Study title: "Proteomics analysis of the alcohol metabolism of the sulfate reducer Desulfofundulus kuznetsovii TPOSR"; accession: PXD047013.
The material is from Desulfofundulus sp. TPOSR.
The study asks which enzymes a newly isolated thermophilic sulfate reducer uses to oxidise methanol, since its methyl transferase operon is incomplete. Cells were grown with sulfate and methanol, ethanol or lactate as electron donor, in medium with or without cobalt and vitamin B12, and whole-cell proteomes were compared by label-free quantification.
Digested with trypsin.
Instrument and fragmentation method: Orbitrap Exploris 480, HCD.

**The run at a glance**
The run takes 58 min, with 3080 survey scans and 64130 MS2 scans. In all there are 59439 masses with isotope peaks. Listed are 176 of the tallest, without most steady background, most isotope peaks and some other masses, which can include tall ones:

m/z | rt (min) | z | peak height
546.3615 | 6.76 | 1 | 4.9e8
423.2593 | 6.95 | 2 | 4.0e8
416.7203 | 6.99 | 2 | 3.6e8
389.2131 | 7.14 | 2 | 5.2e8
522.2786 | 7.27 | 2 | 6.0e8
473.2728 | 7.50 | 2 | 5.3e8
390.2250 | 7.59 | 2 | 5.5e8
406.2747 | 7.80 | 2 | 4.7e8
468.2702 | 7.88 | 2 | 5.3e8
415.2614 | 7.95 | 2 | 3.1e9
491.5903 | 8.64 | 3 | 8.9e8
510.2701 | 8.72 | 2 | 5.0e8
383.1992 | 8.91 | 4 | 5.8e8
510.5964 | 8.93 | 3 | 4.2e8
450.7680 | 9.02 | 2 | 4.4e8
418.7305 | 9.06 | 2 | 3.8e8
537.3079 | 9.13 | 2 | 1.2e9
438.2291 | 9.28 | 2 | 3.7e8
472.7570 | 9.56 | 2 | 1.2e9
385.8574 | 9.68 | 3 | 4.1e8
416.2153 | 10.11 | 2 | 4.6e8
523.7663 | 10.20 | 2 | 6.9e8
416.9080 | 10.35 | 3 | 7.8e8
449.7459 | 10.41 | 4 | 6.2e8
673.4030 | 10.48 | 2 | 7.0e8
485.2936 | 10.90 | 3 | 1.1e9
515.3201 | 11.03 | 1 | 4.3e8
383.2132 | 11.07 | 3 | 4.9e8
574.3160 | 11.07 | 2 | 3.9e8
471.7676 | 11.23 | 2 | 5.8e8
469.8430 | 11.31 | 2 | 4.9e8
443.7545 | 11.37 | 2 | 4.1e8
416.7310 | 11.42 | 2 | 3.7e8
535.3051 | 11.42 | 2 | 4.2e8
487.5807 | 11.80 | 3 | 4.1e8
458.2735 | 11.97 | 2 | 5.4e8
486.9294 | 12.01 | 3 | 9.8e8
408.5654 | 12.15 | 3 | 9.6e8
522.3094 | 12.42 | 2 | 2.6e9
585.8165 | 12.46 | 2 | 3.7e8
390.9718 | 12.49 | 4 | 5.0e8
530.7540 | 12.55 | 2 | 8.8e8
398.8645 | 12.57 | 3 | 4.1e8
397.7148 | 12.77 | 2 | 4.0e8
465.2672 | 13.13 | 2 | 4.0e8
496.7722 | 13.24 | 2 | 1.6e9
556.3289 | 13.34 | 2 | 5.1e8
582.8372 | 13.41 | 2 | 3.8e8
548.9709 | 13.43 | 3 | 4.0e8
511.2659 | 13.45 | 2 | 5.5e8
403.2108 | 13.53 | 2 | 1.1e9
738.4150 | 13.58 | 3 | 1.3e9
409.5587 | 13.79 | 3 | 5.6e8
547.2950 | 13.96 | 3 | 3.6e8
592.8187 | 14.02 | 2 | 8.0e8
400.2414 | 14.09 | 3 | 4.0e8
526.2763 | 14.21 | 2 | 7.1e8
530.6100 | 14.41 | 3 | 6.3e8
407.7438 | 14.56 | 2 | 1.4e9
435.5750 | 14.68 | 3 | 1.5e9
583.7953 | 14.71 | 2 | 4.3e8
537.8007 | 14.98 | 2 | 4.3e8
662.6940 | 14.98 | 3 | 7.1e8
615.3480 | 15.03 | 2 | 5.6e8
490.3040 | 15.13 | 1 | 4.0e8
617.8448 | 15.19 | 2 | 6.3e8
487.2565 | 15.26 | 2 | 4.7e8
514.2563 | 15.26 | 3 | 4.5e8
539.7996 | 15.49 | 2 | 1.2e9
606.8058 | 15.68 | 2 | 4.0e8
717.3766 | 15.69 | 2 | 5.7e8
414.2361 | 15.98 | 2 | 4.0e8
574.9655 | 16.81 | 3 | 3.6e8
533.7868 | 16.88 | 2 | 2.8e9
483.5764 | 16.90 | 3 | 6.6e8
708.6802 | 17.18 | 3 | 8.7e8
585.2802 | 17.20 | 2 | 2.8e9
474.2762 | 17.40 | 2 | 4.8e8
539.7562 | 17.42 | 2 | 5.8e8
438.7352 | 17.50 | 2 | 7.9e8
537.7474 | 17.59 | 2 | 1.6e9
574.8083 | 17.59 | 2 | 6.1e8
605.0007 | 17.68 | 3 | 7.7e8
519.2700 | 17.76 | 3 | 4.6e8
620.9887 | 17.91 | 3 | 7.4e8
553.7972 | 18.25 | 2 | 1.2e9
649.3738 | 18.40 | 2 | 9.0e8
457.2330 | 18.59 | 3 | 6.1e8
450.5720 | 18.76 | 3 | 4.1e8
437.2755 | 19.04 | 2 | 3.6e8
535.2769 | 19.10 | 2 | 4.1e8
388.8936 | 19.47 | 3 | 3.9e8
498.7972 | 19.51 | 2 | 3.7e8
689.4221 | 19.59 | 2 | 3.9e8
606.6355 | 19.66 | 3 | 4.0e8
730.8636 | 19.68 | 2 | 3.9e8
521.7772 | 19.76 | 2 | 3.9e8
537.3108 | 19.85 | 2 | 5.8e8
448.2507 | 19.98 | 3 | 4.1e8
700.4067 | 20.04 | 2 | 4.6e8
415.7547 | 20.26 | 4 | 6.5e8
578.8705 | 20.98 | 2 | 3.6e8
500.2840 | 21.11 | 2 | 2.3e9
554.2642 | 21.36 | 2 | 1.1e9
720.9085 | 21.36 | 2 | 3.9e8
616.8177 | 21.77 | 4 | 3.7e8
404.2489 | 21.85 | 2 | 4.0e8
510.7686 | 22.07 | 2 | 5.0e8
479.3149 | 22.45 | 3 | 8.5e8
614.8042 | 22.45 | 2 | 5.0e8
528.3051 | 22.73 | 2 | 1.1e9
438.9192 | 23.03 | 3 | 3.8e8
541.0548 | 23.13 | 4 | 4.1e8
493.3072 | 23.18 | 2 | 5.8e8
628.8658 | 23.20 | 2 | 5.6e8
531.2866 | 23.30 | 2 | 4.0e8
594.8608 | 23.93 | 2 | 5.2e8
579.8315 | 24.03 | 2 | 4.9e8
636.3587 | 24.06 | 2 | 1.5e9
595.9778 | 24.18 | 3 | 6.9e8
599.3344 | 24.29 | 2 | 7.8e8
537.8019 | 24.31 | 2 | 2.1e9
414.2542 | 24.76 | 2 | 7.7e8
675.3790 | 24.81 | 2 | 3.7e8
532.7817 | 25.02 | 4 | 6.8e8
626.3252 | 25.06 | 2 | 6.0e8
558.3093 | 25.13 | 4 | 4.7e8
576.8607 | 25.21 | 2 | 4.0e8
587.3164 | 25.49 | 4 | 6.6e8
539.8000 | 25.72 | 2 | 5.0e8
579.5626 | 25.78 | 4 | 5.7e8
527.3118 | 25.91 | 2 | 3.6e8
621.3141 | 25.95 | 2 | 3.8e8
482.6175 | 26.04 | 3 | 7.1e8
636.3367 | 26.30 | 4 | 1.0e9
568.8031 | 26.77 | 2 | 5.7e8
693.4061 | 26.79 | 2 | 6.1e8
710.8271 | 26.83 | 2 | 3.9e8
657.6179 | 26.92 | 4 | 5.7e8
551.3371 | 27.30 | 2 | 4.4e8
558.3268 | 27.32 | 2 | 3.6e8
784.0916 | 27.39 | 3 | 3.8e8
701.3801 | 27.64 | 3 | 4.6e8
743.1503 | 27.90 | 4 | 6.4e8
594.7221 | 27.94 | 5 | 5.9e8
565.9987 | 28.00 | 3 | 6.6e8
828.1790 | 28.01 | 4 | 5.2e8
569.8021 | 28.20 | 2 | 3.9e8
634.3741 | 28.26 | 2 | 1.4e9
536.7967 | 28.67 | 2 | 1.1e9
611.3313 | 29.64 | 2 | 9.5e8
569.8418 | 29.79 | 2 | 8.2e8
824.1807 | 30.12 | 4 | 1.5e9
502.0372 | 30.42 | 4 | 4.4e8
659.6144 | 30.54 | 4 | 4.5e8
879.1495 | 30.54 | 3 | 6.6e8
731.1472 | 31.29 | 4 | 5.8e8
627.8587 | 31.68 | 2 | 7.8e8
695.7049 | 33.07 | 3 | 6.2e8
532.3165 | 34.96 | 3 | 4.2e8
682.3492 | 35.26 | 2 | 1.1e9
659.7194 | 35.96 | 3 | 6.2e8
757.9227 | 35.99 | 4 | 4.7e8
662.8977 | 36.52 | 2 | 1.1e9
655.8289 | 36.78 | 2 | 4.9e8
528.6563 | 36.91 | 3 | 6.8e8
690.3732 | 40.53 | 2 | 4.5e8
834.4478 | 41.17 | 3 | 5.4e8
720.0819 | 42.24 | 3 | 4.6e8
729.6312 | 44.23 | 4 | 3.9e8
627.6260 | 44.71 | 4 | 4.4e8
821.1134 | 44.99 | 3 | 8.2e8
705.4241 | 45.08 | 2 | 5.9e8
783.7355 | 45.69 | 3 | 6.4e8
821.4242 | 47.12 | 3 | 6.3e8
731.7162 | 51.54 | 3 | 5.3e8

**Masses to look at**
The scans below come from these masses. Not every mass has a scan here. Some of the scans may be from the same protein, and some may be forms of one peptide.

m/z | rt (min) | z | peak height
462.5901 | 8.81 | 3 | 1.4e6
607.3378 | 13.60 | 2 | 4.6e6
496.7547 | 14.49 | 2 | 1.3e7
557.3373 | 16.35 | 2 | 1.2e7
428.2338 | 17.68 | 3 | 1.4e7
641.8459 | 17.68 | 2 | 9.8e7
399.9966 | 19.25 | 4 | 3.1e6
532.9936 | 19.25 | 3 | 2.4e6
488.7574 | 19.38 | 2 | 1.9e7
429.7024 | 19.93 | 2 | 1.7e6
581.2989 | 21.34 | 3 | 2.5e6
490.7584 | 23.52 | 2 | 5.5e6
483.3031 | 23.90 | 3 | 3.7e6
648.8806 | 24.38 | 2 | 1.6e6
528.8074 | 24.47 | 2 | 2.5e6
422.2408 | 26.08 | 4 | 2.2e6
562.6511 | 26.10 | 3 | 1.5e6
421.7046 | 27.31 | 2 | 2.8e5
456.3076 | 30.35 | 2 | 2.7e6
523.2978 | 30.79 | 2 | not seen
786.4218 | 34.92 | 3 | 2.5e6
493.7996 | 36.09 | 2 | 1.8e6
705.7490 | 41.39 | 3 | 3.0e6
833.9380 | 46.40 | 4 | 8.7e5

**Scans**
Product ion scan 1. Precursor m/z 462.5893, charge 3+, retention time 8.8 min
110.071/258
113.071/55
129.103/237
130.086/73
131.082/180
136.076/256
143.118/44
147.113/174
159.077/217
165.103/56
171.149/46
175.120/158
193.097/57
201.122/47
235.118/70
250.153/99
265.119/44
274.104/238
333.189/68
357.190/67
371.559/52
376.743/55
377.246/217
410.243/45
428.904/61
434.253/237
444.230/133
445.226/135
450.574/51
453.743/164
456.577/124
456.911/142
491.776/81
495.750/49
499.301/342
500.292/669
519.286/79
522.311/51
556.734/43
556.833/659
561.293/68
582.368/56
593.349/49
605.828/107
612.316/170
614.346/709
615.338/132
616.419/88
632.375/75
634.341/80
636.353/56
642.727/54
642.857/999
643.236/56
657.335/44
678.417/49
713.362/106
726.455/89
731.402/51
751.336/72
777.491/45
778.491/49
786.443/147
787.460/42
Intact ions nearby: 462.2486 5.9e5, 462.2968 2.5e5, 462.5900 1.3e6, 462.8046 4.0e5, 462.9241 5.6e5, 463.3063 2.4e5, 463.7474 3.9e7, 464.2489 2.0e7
What it could be: {"TGDIGRPKVESAR": "99%"}
From: Molybdopterin-synthase adenylyltransferase MoeB (moeB, A0A6N7ILA3, Desulfofundulus thermobenzoicus)
Identified fragments:
* 131.082 = a2
* 159.077 = b2
* 175.120 = y1
* 274.104 = b3
* 333.189 = y3
* 371.559 = y10^3
* 428.904 = y12^3
* 456.911 = prec-NH3^3
* 491.776 = y9-NH3^2
* 500.292 = y9^2
* 556.833 = y10^2
* 605.828 = y11-NH3^2
* 614.346 = y11^2
* 634.341 = y12-NH3^2
* 642.857 = y12^2
* 786.443 = y7

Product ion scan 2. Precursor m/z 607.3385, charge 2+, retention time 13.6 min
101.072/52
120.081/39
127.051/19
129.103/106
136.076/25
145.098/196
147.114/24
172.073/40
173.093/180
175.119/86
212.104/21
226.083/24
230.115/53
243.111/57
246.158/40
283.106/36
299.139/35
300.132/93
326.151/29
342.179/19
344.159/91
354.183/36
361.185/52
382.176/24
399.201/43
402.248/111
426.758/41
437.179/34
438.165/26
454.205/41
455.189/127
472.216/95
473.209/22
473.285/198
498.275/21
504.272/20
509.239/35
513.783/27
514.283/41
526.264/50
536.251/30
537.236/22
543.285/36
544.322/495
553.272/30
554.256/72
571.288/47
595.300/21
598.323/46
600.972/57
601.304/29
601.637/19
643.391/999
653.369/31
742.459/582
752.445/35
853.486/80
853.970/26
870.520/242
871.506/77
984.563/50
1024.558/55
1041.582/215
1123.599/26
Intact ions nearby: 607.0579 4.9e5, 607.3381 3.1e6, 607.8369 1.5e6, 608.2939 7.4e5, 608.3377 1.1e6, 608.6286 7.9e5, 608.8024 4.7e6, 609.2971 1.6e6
What it could be: {"TAGNQVVAAGVAR": "99%"}
From: Type II secretion system F family protein (GFC01_07590, A0A6N7IPZ6, Desulfofundulus thermobenzoicus)
Identified fragments:
* 101.072 = imm Q
* 145.098 = a2
* 172.073 = int(GN)
* 173.093 = b2
* 175.119 = y1
* 212.104 = b3-H2O
* 230.115 = b3
* 243.111 = int(NQ)
* 246.158 = y2
* 300.132 = int(GNQ)
* 326.151 = b4-H2O
* 342.179 = int(NQV)
* 344.159 = b4
* 399.201 = int(GNQV)
* 402.248 = y4
* 454.205 = b5-H2O
* 455.189 = b5-NH3
* 472.216 = b5
* 473.285 = y5
* 544.322 = y6
* 553.272 = b6-H2O
* 554.256 = b6-NH3
* 571.288 = b6
* 643.391 = y7
* 742.459 = y8
* 853.486 = y9-NH3
* 870.520 = y9
* 984.563 = y10
* 1024.558 = y11-NH3
* 1041.582 = y11

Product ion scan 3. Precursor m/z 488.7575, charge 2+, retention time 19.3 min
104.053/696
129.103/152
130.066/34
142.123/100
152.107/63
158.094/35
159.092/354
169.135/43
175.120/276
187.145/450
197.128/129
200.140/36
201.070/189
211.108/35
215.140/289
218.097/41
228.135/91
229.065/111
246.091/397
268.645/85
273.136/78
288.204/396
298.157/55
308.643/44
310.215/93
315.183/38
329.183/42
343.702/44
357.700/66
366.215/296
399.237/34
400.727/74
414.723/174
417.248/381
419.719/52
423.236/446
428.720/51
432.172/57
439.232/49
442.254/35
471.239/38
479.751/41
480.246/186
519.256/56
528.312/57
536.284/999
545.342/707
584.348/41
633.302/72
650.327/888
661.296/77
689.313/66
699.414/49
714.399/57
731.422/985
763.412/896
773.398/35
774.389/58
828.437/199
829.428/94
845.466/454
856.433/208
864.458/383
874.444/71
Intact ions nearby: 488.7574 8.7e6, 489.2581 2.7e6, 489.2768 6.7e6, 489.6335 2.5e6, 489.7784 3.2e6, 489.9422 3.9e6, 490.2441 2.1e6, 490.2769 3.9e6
What it could be: {"MNWKELR": "99%"}
From: L-lactate oxidase (GFC01_11715, A0A6N7IS66, Desulfofundulus thermobenzoicus)
Identified fragments:
* 104.053 = imm M
* 158.094 = y1-NH3
* 159.092 = imm W
* 175.120 = y1
* 218.097 = a2
* 229.065 = b2-NH3
* 246.091 = b2
* 288.204 = y2
* 315.183 = int(WK)
* 357.700 = y5-NH3^2
* 366.215 = y5^2
* 399.237 = y3-H2O
* 414.723 = y6-NH3^2
* 417.248 = y3
* 423.236 = y6^2
* 432.172 = b3
* 479.751 = prec-H2O^2
* 480.246 = prec-NH3^2
* 528.312 = y4-NH3
* 545.342 = y4
* 689.313 = b5
* 714.399 = y5-NH3
* 731.422 = y5
* 828.437 = y6-NH3
* 845.466 = y6

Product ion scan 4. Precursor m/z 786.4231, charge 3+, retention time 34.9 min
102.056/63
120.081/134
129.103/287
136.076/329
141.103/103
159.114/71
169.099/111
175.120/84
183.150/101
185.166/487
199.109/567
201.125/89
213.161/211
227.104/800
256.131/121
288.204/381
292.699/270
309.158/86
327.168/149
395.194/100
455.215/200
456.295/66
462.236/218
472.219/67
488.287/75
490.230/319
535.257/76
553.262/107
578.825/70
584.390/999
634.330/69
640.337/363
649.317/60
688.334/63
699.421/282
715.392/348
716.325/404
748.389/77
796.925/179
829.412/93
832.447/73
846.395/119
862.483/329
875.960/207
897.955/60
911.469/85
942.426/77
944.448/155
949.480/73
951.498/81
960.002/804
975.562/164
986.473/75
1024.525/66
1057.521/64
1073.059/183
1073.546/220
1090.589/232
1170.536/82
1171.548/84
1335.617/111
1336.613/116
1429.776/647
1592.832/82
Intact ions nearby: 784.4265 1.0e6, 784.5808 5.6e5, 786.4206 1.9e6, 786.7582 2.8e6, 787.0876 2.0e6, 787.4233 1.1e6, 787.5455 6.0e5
What it could be: {"VLPEPASAYPELDLYDPAIRK": "99%"}
From: PmbA protein (SAMN02745219_01742, A0A1M6GI57, Desulfofundulus thermosubterraneus)
Identified fragments:
* 102.056 = imm E
* 129.103 = y1-H2O
* 136.076 = imm Y
* 141.103 = int(PA-CO)
* 169.099 = int(PA)
* 185.166 = a2
* 199.109 = int(PE-CO)
* 213.161 = b2
* 227.104 = int(PE)
* 256.131 = int(PAS)
* 292.699 = y5^2
* 327.168 = int(PASA)
* 395.194 = int(PEPA)
* 455.215 = int(PELD)
* 488.287 = y8^2
* 490.230 = int(PASAY)
* 553.262 = int(PEPASA)
* 584.390 = y5
* 699.421 = y6
* 715.392 = y12^2
* 796.925 = y13^2
* 832.447 = y14^2
* 862.483 = y7
* 875.960 = y15^2
* 911.469 = y16^2
* 951.498 = y17-NH3^2
* 960.002 = y17^2
* 975.562 = y8
* 1024.525 = y18^2
* 1073.059 = y19^2
* 1090.589 = y9
* 1429.776 = y12
* 1592.832 = y13

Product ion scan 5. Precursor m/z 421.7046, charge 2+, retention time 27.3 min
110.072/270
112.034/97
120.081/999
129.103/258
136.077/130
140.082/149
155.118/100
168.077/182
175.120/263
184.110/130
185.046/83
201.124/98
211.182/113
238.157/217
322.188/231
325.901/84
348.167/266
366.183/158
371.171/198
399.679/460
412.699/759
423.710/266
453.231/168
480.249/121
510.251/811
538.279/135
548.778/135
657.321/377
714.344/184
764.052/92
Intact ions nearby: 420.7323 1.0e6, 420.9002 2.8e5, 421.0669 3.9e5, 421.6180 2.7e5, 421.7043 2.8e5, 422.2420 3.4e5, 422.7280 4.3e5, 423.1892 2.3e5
What it could be: {"QGFGMFR": "99%"}
From: CRISPR-associated protein, Cas6 family (SAMN02745219_01706, A0A1M6GEK9, Desulfofundulus thermosubterraneus)
Identified fragments:
* 120.081 = imm F
* 168.077 = b2-H2O
* 175.120 = y1
* 322.188 = y2
* 412.699 = prec-H2O^2
* 453.231 = y3
* 510.251 = y4
* 657.321 = y5
* 714.344 = y6

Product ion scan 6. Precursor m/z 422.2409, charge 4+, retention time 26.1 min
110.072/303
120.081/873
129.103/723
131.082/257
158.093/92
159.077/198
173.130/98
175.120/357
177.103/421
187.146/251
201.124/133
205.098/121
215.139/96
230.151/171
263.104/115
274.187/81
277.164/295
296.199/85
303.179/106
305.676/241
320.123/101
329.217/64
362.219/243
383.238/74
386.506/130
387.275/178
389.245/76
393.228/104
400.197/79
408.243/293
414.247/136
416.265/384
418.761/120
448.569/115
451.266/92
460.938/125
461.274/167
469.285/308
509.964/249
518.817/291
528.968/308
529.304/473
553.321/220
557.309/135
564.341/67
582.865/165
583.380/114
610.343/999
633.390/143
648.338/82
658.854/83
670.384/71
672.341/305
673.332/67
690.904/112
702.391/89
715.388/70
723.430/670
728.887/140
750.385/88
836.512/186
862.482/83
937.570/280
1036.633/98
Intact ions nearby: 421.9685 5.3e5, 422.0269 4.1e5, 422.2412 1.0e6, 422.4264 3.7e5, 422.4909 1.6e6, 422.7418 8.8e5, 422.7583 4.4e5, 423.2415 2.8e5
What it could be: {"TGFDTKVTILGHLQR": "99%"}
From: ATP-dependent 6-phosphofructokinase (pfkA, A0A1M6K6Q3, Desulfofundulus thermosubterraneus)
Identified fragments:
* 110.072 = imm H
* 120.081 = imm F
* 131.082 = a2
* 158.093 = y1-NH3
* 159.077 = b2
* 173.130 = int(VT-CO)
* 175.120 = y1
* 177.103 = int(GF-CO)
* 187.146 = int(TI-CO)
* 201.124 = int(VT)
* 205.098 = int(GF)
* 215.139 = int(TI)
* 230.151 = int(TK)
* 263.104 = int(FD)
* 277.164 = y4^2
* 303.179 = y2
* 305.676 = y5^2
* 320.123 = int(GFD)
* 362.219 = y6^2
* 416.265 = y3
* 418.761 = y7^2
* 460.938 = y12^3
* 461.274 = y12^3 13C
* 469.285 = y8^2
* 509.964 = y13^3
* 518.817 = y9^2
* 528.968 = y14^3
* 529.304 = y14^3 13C
* 553.321 = y4
* 582.865 = y10^2
* 610.343 = y5
* 633.390 = y11^2
* 690.904 = y12^2
* 723.430 = y6
* 836.512 = y7
* 937.570 = y8
* 1036.633 = y9

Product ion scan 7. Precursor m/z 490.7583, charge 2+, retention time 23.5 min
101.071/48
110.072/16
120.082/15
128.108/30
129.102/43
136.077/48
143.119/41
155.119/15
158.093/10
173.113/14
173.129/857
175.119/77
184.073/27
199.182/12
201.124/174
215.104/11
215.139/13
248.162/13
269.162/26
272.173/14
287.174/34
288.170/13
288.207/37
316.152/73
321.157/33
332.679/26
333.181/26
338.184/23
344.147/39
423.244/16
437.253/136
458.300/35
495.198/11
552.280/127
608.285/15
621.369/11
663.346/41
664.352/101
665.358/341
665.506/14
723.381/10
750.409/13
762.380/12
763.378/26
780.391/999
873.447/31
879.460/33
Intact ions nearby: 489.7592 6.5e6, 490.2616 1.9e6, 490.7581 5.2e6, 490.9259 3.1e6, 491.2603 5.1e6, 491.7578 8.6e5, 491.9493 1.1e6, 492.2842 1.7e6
What it could be: {"TVDLDVYR": "99%"}
From: ATP-dependent 6-phosphofructokinase (pfkA, A0A1M6K6Q3, Desulfofundulus thermosubterraneus)
Identified fragments:
* 136.077 = imm Y
* 158.093 = y1-NH3
* 173.129 = a2
* 175.119 = y1
* 201.124 = b2
* 215.104 = int(VD)
* 316.152 = b3
* 321.157 = y2-NH3
* 338.184 = y2
* 344.147 = int(DLD)
* 437.253 = y3
* 552.280 = y4
* 665.358 = y5
* 762.380 = y6-H2O
* 780.391 = y6
* 879.460 = y7

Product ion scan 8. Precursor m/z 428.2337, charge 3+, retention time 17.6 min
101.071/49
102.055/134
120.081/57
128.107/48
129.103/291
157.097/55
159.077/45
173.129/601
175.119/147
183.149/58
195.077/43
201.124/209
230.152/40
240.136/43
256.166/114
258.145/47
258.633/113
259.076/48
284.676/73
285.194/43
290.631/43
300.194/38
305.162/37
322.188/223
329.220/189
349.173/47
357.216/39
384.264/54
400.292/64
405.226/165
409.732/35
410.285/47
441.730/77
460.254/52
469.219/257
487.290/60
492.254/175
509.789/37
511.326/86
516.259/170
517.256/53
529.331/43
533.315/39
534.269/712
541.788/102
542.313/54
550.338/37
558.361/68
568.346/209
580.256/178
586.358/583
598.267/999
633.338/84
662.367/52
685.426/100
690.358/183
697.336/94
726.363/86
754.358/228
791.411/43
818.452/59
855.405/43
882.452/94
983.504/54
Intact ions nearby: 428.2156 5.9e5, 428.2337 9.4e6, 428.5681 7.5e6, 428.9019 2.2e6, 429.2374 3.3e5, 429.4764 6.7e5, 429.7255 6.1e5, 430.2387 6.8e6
What it could be: {"KTVVTGVEM(+15.99)FR": "90%"}
From: Elongation factor Tu (tuf, A0A1M6M036, Desulfofundulus thermosubterraneus)
Identified fragments:
* 102.055 = imm E
* 120.081 = imm F
* 129.103 = int(GV-CO)
* 157.097 = int(GV)
* 159.077 = int(TG)
* 173.129 = int(TV-CO)
* 175.119 = y1
* 201.124 = int(TV)
* 230.152 = b2
* 240.136 = int(VTG-H2O)
* 256.166 = b5-H2O^2
* 258.145 = int(VTG)
* 284.676 = b6-H2O^2
* 290.631 = y4-H2O^2
* 300.194 = int(TVV)
* 305.162 = y2-NH3
* 322.188 = y2
* 329.220 = b3
* 349.173 = y5^2
* 357.216 = int(VVTG)
* 405.226 = y3-CH4SO
* 469.219 = y3
* 511.326 = b5-H2O
* 529.331 = b5
* 534.269 = y4-CH4SO
* 558.361 = a6
* 568.346 = b6-H2O
* 580.256 = y4-H2O
* 586.358 = b6
* 598.267 = y4
* 633.338 = y5-CH4SO
* 685.426 = b7
* 690.358 = y6-CH4SO
* 697.336 = y5
* 754.358 = y6
* 791.411 = y7-CH4SO
* 855.405 = y7

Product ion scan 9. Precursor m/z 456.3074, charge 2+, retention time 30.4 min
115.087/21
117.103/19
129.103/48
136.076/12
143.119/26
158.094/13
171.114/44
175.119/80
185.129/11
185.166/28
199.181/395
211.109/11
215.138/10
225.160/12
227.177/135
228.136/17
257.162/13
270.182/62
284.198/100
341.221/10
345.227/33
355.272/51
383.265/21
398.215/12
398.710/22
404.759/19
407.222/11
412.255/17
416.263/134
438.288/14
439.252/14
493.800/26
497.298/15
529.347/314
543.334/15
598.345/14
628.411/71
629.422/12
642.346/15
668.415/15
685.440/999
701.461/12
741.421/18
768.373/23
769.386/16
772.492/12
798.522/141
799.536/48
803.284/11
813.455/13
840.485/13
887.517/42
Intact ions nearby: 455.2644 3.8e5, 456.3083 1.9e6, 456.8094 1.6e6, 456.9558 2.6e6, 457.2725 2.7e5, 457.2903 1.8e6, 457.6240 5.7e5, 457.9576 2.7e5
What it could be: {"LLGVLAAVR": "99%"}
From: L-threonine dehydratase catabolic TdcB (SAMN02745219_00760, A0A1M6CUN2, Desulfofundulus thermosubterraneus)
Identified fragments:
* 143.119 = int(LG-CO)
* 158.094 = y1-NH3
* 171.114 = int(LG)
* 175.119 = y1
* 185.129 = int(LA)
* 199.181 = a2
* 227.177 = b2
* 257.162 = y2-NH3
* 270.182 = int(LGV)
* 284.198 = b3
* 341.221 = int(GVLA)
* 345.227 = y3
* 355.272 = a4
* 383.265 = b4
* 416.263 = y4
* 529.347 = y5
* 628.411 = y6
* 668.415 = y7-NH3
* 685.440 = y7
* 798.522 = y8

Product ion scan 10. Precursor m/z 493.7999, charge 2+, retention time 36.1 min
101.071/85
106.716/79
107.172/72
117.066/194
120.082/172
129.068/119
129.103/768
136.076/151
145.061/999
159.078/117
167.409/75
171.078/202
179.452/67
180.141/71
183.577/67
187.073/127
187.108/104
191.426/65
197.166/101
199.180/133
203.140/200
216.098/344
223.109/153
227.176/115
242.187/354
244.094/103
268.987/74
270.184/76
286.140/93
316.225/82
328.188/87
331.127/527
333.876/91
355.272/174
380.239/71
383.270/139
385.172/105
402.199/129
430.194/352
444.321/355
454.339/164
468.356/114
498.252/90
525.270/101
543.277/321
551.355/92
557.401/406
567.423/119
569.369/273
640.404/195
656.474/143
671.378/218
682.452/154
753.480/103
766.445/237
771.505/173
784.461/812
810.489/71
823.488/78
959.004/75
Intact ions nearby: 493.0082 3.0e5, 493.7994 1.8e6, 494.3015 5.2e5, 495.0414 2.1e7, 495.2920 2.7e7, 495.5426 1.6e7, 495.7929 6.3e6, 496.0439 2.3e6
What it could be: {"SGADVLKLLA": "99%"}
From: L-lactate oxidase (GFC01_11715, A0A6N7IS66, Desulfofundulus thermobenzoicus)
Identified fragments:
* 101.071 = int(GA-CO)
* 117.066 = a2
* 129.068 = int(GA)
* 145.061 = b2
* 159.078 = int(AD-CO)
* 187.073 = int(AD)
* 199.180 = int(LL-CO)
* 203.140 = y2
* 216.098 = b3
* 227.176 = int(LL)
* 242.187 = int(LK)
* 244.094 = int(GAD)
* 286.140 = int(ADV)
* 316.225 = y3
* 328.188 = int(DVL)
* 331.127 = b4
* 355.272 = int(LKL)
* 402.199 = a5
* 430.194 = b5
* 444.321 = y4
* 454.339 = int(VLKL)
* 468.356 = int(LKLL)
* 525.270 = b6-H2O
* 543.277 = b6
* 557.401 = y5
* 656.474 = y6
* 671.378 = b7
* 766.445 = b8-H2O
* 771.505 = y7
* 784.461 = b8

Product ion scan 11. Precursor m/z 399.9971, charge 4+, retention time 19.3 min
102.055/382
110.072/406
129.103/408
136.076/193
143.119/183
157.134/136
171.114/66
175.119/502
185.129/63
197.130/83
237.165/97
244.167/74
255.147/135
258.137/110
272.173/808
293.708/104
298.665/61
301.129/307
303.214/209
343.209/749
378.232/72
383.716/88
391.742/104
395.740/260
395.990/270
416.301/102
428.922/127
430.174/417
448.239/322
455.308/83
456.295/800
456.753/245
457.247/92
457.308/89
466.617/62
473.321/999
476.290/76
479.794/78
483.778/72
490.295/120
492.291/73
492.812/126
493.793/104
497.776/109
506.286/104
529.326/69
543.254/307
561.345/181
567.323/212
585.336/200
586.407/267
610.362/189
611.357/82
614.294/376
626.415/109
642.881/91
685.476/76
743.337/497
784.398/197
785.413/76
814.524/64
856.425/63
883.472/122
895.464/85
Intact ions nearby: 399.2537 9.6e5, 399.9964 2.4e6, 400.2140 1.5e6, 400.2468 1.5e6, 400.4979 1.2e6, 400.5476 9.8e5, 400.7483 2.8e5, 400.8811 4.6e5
What it could be: {"KAIYHGLEVIGIKR": "99%"}
From: ATP-dependent 6-phosphofructokinase (pfkA, A0A1M6K6Q3, Desulfofundulus thermosubterraneus)
Identified fragments:
* 102.055 = imm E
* 110.072 = imm H
* 136.076 = imm Y
* 143.119 = int(GL-CO)
* 157.134 = int(AI-CO)
* 171.114 = int(GL)
* 175.119 = y1
* 185.129 = int(AI)
* 237.165 = y4^2
* 293.708 = y5^2
* 298.665 = b5-NH3^2
* 303.214 = y2
* 383.716 = b7-NH3^2
* 395.740 = prec-NH3^4
* 395.990 = prec-NH3^4 13C
* 416.301 = y3
* 428.922 = y11^3
* 448.239 = b8-NH3^2
* 455.308 = y4-H2O
* 456.295 = y4-NH3
* 456.753 = b8^2
* 466.617 = y12^3
* 473.321 = y4
* 476.290 = b4
* 490.295 = y13^3
* 492.812 = y9^2
* 497.776 = b9-NH3^2
* 506.286 = b9^2
* 561.345 = y10^2
* 586.407 = y5
* 642.881 = y11^2
* 685.476 = y6
* 814.524 = y7
* 895.464 = b8-NH3
Probable second peptide in the scan: YHELAELAPR/3 at m/z 400.21, with y2 272.173, b2 301.129, y3 343.209, b3 430.174, y5 585.336, b5 614.294, b6 743.337, b7 856.425

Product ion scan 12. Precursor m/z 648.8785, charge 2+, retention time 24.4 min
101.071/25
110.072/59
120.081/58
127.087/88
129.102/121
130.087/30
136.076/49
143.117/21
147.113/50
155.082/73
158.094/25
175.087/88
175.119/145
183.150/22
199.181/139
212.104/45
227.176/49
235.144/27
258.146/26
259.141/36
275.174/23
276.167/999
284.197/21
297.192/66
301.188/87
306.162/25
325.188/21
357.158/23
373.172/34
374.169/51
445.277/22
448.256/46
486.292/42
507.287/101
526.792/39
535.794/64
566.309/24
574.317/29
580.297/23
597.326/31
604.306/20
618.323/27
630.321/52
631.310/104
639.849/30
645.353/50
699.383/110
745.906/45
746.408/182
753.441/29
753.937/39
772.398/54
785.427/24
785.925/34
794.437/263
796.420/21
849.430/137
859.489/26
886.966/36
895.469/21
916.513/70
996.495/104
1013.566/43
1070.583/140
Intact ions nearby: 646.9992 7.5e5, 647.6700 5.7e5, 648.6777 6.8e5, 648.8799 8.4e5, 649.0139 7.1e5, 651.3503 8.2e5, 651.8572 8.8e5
What it could be: {"LLGPGLTAEAVQK": "90%"}
From: PmbA protein (SAMN02745219_01742, A0A1M6GI57, Desulfofundulus thermosubterraneus)
Identified fragments:
* 101.071 = imm Q
* 129.102 = y1-H2O
* 130.087 = y1-NH3
* 147.113 = y1
* 199.181 = a2
* 212.104 = int(GPG)
* 227.176 = b2
* 258.146 = y2-NH3
* 275.174 = y2
* 284.197 = b3
* 325.188 = int(LGPG)
* 373.172 = int(TAEA)
* 445.277 = y4
* 507.287 = y10^2
* 526.792 = y11-H2O^2
* 535.794 = y11^2
* 574.317 = y5
* 645.353 = y6
* 746.408 = y7
* 859.489 = y8
* 916.513 = y9
* 1013.566 = y10
* 1070.583 = y11

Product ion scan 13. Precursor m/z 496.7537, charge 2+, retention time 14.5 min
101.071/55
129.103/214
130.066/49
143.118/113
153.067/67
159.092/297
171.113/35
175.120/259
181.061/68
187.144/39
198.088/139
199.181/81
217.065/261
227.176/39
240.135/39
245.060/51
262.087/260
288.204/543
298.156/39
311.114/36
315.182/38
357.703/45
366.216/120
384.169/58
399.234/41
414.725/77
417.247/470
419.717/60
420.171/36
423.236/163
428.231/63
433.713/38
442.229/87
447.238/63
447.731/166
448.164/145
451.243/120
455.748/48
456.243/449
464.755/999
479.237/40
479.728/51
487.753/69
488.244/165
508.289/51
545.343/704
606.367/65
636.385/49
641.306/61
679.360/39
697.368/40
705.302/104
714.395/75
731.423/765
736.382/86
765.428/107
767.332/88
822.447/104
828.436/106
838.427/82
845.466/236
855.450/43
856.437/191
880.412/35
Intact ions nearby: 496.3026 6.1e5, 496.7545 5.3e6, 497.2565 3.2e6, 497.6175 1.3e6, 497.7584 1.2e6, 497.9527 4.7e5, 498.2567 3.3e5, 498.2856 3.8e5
Compared with scan 3, this peptide measures about 15.99 Da heavier. Shared peaks include scan 3's y1, y2, y3, y4, y5, y5^2, y6 and y6^2. Moved by the same mass: scan 3's b2 to 262.087, b3 to 448.164, b5 to 705.302.
What it could be: {"M(+15.99)NWKELR": "99%"}
From: L-lactate oxidase (GFC01_11715, A0A6N7IS66, Desulfofundulus thermobenzoicus)
Identified fragments:
* 159.092 = imm W
* 175.120 = y1
* 198.088 = b2-CH4SO
* 245.060 = b2-NH3
* 262.087 = b2
* 288.204 = y2
* 315.182 = int(WK)
* 357.703 = y5-NH3^2
* 366.216 = y5^2
* 384.169 = b3-CH4SO
* 399.234 = y3-H2O
* 414.725 = y6-NH3^2
* 417.247 = y3
* 420.171 = a3
* 423.236 = y6^2
* 448.164 = b3
* 464.755 = prec-CH4SO^2
* 487.753 = prec-H2O^2
* 488.244 = prec-NH3^2
* 545.343 = y4
* 641.306 = b5-CH4SO
* 705.302 = b5
* 714.395 = y5-NH3
* 731.423 = y5
* 828.436 = y6-NH3
* 845.466 = y6

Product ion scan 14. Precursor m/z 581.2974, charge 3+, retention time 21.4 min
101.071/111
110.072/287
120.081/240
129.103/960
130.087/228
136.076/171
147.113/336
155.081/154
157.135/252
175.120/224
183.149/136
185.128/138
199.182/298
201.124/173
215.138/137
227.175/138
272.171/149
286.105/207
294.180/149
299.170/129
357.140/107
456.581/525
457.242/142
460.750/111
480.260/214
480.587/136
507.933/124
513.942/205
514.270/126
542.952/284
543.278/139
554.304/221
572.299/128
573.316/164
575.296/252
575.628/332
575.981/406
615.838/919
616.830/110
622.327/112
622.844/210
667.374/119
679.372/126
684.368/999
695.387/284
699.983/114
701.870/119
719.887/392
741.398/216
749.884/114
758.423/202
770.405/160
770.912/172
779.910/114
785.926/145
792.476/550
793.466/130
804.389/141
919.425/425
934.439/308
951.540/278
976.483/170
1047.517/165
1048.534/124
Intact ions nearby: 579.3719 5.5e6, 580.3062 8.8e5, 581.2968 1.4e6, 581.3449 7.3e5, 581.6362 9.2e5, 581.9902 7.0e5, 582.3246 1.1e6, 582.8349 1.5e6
What it could be: {"DSTAHAEILAMREAAR": "90%"}
From: tRNA-specific adenosine deaminase (tadA, A0A1M6LF37, Desulfofundulus thermosubterraneus)
Identified fragments:
* 110.072 = imm H
* 175.120 = y1
* 286.105 = b3-H2O
* 357.140 = b4-H2O
* 480.260 = y13^3
* 513.942 = y14^3
* 542.952 = y15^3
* 575.296 = prec-H2O^3
* 575.628 = prec-H2O^3 13C
* 615.838 = y11^2
* 684.368 = y12^2
* 719.887 = y13^2
* 770.405 = y14^2
* 770.912 = y14^2 13C

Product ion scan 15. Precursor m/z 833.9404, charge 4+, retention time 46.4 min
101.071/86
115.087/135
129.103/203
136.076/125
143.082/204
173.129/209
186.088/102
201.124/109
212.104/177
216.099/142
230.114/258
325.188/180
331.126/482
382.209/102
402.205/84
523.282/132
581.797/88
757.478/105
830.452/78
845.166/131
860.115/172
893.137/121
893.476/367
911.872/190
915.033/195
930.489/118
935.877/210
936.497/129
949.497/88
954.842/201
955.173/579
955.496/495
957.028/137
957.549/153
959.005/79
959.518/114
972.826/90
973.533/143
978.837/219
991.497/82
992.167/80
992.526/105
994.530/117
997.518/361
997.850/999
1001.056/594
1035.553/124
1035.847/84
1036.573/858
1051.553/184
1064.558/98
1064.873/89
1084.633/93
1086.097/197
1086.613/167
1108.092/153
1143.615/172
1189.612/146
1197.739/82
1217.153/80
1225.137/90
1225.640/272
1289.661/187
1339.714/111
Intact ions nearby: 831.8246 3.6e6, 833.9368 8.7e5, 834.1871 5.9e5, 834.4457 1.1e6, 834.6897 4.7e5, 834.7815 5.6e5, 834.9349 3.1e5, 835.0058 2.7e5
What it could be: {"AASLGAGQVEAYLNAGKELVVEVRDGQVETMK": "90%"}
From: PmbA protein (SAMN02745219_01742, A0A1M6GI57, Desulfofundulus thermosubterraneus)
Identified fragments:
* 101.071 = imm Q
* 115.087 = a2
* 129.103 = y1-H2O
* 136.076 = imm Y
* 143.082 = b2
* 186.088 = int(GAG)
* 212.104 = b3-H2O
* 230.114 = b3
* 325.188 = b4-H2O
* 382.209 = b5-H2O
* 581.797 = y10^2
* 860.115 = y23^3
* 893.137 = y24^3
* 893.476 = y24^3 13C
* 930.489 = y16^2
* 954.842 = y26^3
* 955.173 = y26^3 13C
* 955.496 = b11
* 959.005 = y17^2
* 994.530 = y18^2
* 997.518 = y28^3
* 997.850 = y28^3 13C
* 1051.553 = y19^2
* 1108.092 = y20^2
* 1189.612 = y21^2
* 1225.137 = y22^2
* 1289.661 = y23^2

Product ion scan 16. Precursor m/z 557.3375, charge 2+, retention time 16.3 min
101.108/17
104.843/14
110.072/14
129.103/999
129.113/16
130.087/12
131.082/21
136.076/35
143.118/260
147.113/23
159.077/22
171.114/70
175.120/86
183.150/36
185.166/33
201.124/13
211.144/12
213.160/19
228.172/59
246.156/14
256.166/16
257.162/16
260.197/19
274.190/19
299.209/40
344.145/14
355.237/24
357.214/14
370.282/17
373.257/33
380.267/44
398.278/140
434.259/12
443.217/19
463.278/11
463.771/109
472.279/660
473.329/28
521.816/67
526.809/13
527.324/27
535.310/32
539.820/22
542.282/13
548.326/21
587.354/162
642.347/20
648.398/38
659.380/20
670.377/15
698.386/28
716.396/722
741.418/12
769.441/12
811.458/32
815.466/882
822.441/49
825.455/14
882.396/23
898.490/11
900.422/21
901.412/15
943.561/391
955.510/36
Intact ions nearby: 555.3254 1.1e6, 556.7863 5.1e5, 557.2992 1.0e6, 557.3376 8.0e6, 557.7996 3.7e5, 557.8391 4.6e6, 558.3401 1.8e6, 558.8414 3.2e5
What it could be: {"AVKVEDVVVR": "99%"}
From: CRISPR-associated protein, Cas6 family (SAMN02745219_01706, A0A1M6GEK9, Desulfofundulus thermosubterraneus)
Identified fragments:
* 101.108 = imm K
* 129.113 = imm R
* 143.118 = a2
* 171.114 = b2
* 175.120 = y1
* 228.172 = int(VK)
* 257.162 = y2-NH3
* 274.190 = y2
* 299.209 = b3
* 344.145 = int(VED)
* 357.214 = int(KVE)
* 370.282 = a4
* 373.257 = y3
* 380.267 = b4-H2O
* 398.278 = b4
* 443.217 = int(VEDV)
* 463.278 = y8-H2O^2
* 463.771 = y8-NH3^2
* 472.279 = y8^2
* 521.816 = y9^2
* 527.324 = b5
* 548.326 = prec-H2O^2
* 587.354 = y5
* 642.347 = b6
* 698.386 = y6-H2O
* 716.396 = y6
* 741.418 = b7
* 815.466 = y7
* 943.561 = y8

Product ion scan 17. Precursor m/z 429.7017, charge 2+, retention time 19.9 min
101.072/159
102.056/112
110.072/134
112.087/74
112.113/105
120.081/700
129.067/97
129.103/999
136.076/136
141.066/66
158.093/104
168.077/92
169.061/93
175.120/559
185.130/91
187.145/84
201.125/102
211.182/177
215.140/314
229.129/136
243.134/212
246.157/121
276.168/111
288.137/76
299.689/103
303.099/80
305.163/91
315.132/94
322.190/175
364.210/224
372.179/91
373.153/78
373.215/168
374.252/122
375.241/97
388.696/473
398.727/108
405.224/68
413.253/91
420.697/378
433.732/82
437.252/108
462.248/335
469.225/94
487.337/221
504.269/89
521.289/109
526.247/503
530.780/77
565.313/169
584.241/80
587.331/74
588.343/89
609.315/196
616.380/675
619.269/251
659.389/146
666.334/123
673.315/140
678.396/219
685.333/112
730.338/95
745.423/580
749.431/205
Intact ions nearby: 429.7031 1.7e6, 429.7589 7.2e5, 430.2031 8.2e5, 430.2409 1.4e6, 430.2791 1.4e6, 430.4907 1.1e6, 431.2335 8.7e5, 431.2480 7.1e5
Relative to scan 5, this peptide measures about 15.99 Da heavier. Recurring here: scan 5's y1 and y2. Shifted by that mass: that scan's y3 to 469.225, y4 to 526.247, y5 to 673.315, y6 to 730.338.
What it could be: {"QGFGM(+15.99)FR": "99%"}
From: CRISPR-associated protein, Cas6 family (SAMN02745219_01706, A0A1M6GEK9, Desulfofundulus thermosubterraneus)
Identified fragments:
* 101.072 = a1
* 112.087 = imm R-NH3
* 120.081 = imm F
* 158.093 = a2
* 168.077 = b2-H2O
* 169.061 = b2-NH3
* 175.120 = y1
* 305.163 = a3
* 322.190 = y2
* 373.153 = b4-NH3
* 405.224 = y3-CH4SO
* 420.697 = prec-H2O^2
* 462.248 = y4-CH4SO
* 469.225 = y3
* 526.247 = y4
* 609.315 = y5-CH4SO
* 673.315 = y5
* 730.338 = y6

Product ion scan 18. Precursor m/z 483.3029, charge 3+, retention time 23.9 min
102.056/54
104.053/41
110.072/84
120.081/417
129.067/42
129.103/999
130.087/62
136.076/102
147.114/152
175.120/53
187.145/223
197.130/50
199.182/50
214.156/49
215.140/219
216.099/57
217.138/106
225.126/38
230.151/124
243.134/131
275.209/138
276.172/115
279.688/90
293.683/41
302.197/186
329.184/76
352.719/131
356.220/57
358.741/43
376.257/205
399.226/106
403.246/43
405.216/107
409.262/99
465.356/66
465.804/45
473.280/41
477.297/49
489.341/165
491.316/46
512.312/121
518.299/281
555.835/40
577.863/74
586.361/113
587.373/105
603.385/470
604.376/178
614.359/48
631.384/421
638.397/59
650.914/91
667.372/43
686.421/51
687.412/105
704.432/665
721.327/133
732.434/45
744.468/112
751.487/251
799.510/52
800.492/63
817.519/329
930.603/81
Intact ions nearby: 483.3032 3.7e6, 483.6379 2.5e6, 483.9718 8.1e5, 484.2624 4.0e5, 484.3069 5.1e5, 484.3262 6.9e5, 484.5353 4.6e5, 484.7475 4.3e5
What it could be: {"FKELILTNLSK(+14.02)K": "60%"}
From: CRISPR-associated protein, Cas6 family (SAMN02745219_01706, A0A1M6GEK9, Desulfofundulus thermosubterraneus), if the peptide is right
Identified fragments:
* 102.056 = imm E
* 120.081 = imm F
* 129.103 = y1-H2O
* 130.087 = y1-NH3
* 147.114 = y1
* 187.145 = int(LT-CO)
* 197.130 = int(LT-H2O)
* 215.140 = int(LT)
* 216.099 = int(TN)
* 225.126 = int(EL-H2O)
* 230.151 = int(SK(+14.02))
* 243.134 = int(EL)
* 276.172 = b2
* 293.683 = y5-NH3^2
* 302.197 = y5^2
* 329.184 = int(LTN)
* 352.719 = y6^2
* 356.220 = int(ELI)
* 376.257 = y3
* 405.216 = b3
* 409.262 = y7^2
* 465.804 = y8^2
* 477.297 = prec-H2O^3
* 489.341 = y4
* 518.299 = b4
* 577.863 = y10-H2O^2
* 586.361 = y5-NH3
* 603.385 = y5
* 614.359 = b5-NH3
* 631.384 = b5
* 650.914 = y11^2
* 686.421 = y6-H2O
* 687.412 = y6-NH3
* 704.432 = y6
* 744.468 = b6
* 799.510 = y7-H2O
* 800.492 = y7-NH3
* 817.519 = y7
* 930.603 = y8

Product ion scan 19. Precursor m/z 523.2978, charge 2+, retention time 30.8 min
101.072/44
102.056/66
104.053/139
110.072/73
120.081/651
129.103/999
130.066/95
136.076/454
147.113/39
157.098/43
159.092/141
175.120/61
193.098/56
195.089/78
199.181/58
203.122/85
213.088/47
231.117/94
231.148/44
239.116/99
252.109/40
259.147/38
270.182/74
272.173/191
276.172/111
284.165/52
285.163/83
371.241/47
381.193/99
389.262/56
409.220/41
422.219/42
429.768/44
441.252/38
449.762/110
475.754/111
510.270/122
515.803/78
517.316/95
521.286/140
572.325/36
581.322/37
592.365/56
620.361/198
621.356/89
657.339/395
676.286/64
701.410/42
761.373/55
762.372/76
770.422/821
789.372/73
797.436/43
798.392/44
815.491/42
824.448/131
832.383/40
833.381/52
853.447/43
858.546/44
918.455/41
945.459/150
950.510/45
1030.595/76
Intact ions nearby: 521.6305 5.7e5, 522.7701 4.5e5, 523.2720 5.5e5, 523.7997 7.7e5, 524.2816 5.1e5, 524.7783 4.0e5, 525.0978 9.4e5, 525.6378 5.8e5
What it could be: {"FKLFTFSR": "95%"}
From: CRISPR-associated protein, Cas6 family (SAMN02745219_01706, A0A1M6GEK9, Desulfofundulus thermosubterraneus)
Identified fragments:
* 120.081 = imm F
* 175.120 = y1
* 259.147 = b2-NH3
* 276.172 = b2
* 409.220 = y3
* 441.252 = y7-NH3^2
* 449.762 = y7^2
* 510.270 = y4
* 657.339 = y5
* 770.422 = y6

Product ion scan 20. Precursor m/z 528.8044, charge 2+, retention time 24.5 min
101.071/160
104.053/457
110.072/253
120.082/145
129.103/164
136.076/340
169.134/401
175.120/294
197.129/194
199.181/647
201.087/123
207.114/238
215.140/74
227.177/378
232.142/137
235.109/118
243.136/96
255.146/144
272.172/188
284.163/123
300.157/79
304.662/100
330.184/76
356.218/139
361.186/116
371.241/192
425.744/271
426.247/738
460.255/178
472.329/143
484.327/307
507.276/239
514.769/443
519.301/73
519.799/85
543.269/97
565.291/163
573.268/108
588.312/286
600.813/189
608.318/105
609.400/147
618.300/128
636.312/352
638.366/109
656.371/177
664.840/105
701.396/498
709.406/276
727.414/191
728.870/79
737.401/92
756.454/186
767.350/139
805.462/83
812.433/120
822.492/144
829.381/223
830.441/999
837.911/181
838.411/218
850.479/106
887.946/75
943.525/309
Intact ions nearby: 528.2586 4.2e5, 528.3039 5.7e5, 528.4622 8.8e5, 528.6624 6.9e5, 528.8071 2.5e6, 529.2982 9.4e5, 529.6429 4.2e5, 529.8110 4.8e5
What it could be: {"ILELQVEGR": "90%"}
From: Type II secretion system F family protein (GFC01_07590, A0A6N7IPZ6, Desulfofundulus thermobenzoicus)
Identified fragments:
* 101.071 = imm Q
* 175.120 = y1
* 199.181 = a2
* 227.177 = b2
* 232.142 = y2
* 356.218 = b3
* 361.186 = y3
* 460.255 = y4
* 519.799 = prec-H2O^2
* 588.312 = y5
* 701.396 = y6
* 812.433 = y7-H2O
* 830.441 = y7
* 943.525 = y8

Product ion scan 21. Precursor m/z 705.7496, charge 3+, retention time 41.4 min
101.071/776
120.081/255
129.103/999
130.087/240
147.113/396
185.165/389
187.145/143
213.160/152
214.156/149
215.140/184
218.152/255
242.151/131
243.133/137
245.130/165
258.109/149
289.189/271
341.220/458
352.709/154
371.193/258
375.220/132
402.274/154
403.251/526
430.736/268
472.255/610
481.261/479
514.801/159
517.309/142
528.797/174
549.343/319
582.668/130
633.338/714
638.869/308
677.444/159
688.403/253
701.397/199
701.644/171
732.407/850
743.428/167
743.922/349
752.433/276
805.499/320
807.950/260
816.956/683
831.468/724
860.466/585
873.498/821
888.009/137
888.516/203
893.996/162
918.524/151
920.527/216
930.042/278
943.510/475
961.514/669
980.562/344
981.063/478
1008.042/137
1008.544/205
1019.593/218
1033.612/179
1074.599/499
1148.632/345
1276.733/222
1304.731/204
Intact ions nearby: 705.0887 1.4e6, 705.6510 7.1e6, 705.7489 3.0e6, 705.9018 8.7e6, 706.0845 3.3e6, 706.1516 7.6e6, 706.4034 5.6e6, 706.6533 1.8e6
What it could be: {"VIQLPFLGEVTTTSLVNRK": "90%"}
From: 7-cyano-7-deazaguanine synthase (queC, A0A1M6DGX9, Desulfofundulus thermosubterraneus)
Identified fragments:
* 101.071 = imm Q
* 120.081 = imm F
* 129.103 = y1-H2O
* 130.087 = y1-NH3
* 147.113 = y1
* 185.165 = a2
* 213.160 = b2
* 341.220 = b3
* 831.468 = y15^2
* 888.009 = y16^2
* 888.516 = y16^2 13C
* 1019.593 = y9
* 1304.731 = y12

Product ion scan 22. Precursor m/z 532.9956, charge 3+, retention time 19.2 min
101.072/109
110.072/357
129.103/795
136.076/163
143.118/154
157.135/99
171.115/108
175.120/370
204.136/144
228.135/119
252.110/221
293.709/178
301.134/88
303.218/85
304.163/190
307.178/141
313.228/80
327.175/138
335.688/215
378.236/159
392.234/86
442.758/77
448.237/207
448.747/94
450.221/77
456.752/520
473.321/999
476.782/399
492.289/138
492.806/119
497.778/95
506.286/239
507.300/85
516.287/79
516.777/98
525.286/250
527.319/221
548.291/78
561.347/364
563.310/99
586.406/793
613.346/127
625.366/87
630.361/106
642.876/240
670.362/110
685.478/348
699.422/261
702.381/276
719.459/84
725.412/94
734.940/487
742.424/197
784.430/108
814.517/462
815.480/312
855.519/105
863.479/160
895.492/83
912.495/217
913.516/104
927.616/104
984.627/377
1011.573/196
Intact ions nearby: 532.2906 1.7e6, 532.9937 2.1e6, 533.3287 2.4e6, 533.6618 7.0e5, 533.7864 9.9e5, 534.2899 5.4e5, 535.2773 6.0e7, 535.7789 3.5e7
The same neutral mass as scan 11, in a different charge state and at about the same time. Shared peaks include scan 11's y2, y4, y5, y5^2, y6, y7, y10^2 and y11^2.
What it could be: {"KAIYHGLEVIGIKR": "99%"}
From: ATP-dependent 6-phosphofructokinase (pfkA, A0A1M6K6Q3, Desulfofundulus thermosubterraneus)
Identified fragments:
* 110.072 = imm H
* 136.076 = imm Y
* 143.118 = int(GL-CO)
* 171.115 = int(GL)
* 175.120 = y1
* 293.709 = y5^2
* 303.218 = y2
* 307.178 = b5^2
* 313.228 = b3
* 327.175 = b6-NH3^2
* 335.688 = b6^2
* 392.234 = b7^2
* 448.237 = b8-NH3^2
* 456.752 = b8^2
* 473.321 = y4
* 497.778 = b9-NH3^2
* 506.286 = b9^2
* 527.319 = prec-NH3^3
* 561.347 = y10^2
* 586.406 = y5
* 613.346 = b5
* 642.876 = y11^2
* 670.362 = b6
* 685.478 = y6
* 699.422 = y12^2
* 734.940 = y13^2
* 814.517 = y7
* 912.495 = b8
* 927.616 = y8
* 984.627 = y9
* 1011.573 = b9

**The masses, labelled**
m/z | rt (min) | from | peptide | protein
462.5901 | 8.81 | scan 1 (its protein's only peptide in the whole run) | TGDIGRPKVESAR | moeB (rests on one peptide)
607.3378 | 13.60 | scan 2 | TAGNQVVAAGVAR | Type II secretion system F family protein (A0A6N7IPZ6)
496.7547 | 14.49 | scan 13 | M(+15.99)NWKELR | L-lactate oxidase (A0A6N7IS66)
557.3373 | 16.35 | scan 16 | AVKVEDVVVR | CRISPR-associated protein, Cas6 family (A0A1M6GEK9)
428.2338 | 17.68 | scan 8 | KTVVTGVEM(+15.99)FR | tuf
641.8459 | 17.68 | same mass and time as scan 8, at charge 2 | KTVVTGVEM(+15.99)FR | tuf
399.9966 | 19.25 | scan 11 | KAIYHGLEVIGIKR | pfkA
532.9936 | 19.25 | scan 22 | KAIYHGLEVIGIKR | pfkA
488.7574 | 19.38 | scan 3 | MNWKELR | L-lactate oxidase (A0A6N7IS66)
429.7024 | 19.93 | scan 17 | QGFGM(+15.99)FR | CRISPR-associated protein, Cas6 family (A0A1M6GEK9)
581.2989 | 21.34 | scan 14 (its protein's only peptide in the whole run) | DSTAHAEILAMREAAR | tadA (rests on one peptide)
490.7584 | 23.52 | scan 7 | TVDLDVYR | pfkA
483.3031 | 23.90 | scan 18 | FKELILTNLSK(+14.02)K (uncertain) | CRISPR-associated protein, Cas6 family (A0A1M6GEK9), if the peptide is right
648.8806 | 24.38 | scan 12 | LLGPGLTAEAVQK | PmbA protein (A0A1M6GI57)
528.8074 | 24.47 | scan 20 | ILELQVEGR | Type II secretion system F family protein (A0A6N7IPZ6)
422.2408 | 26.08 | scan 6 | TGFDTKVTILGHLQR | pfkA
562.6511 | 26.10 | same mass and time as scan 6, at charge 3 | TGFDTKVTILGHLQR | pfkA
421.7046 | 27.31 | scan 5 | QGFGMFR | CRISPR-associated protein, Cas6 family (A0A1M6GEK9)
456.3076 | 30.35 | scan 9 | LLGVLAAVR | L-threonine dehydratase catabolic TdcB (A0A1M6CUN2)
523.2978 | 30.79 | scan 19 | FKLFTFSR | CRISPR-associated protein, Cas6 family (A0A1M6GEK9)
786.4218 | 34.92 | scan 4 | VLPEPASAYPELDLYDPAIRK | PmbA protein (A0A1M6GI57)
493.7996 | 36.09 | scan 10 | SGADVLKLLA | L-lactate oxidase (A0A6N7IS66)
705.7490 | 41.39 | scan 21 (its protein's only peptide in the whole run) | VIQLPFLGEVTTTSLVNRK | queC (rests on one peptide)
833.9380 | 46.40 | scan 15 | AASLGAGQVEAYLNAGKELVVEVRDGQVETMK | PmbA protein (A0A1M6GI57)

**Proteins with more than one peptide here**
- Scans 2 and 20: 2 peptides of Type II secretion system F family protein (GFC01_07590, A0A6N7IPZ6, Desulfofundulus thermobenzoicus). These scans cover residues 90-98 and 297-309 of its 406 residues.
- Scans 3, 10 and 13: 2 peptides of L-lactate oxidase (GFC01_11715, A0A6N7IS66, Desulfofundulus thermobenzoicus). These scans cover residues 1-7 and 272-281 of its 343 residues.
- Scans 4, 12 and 15: 3 peptides of PmbA protein (SAMN02745219_01742, A0A1M6GI57, Desulfofundulus thermosubterraneus). These scans cover residues 15-46, 97-117 and 244-256 of its 446 residues.
- Scans 5, 16, 17 and 19: 3 peptides of CRISPR-associated protein, Cas6 family (SAMN02745219_01706, A0A1M6GEK9, Desulfofundulus thermosubterraneus). These scans cover residues 70-77, 133-142 and 276-282 of its 286 residues. Scan 18 may belong here too.
- Scans 6, 7, 11 and 22: 3 peptides of ATP-dependent 6-phosphofructokinase (pfkA, A0A1M6K6Q3, Desulfofundulus thermosubterraneus). These scans cover residues 26-39, 239-253 and 306-313 of its 320 residues.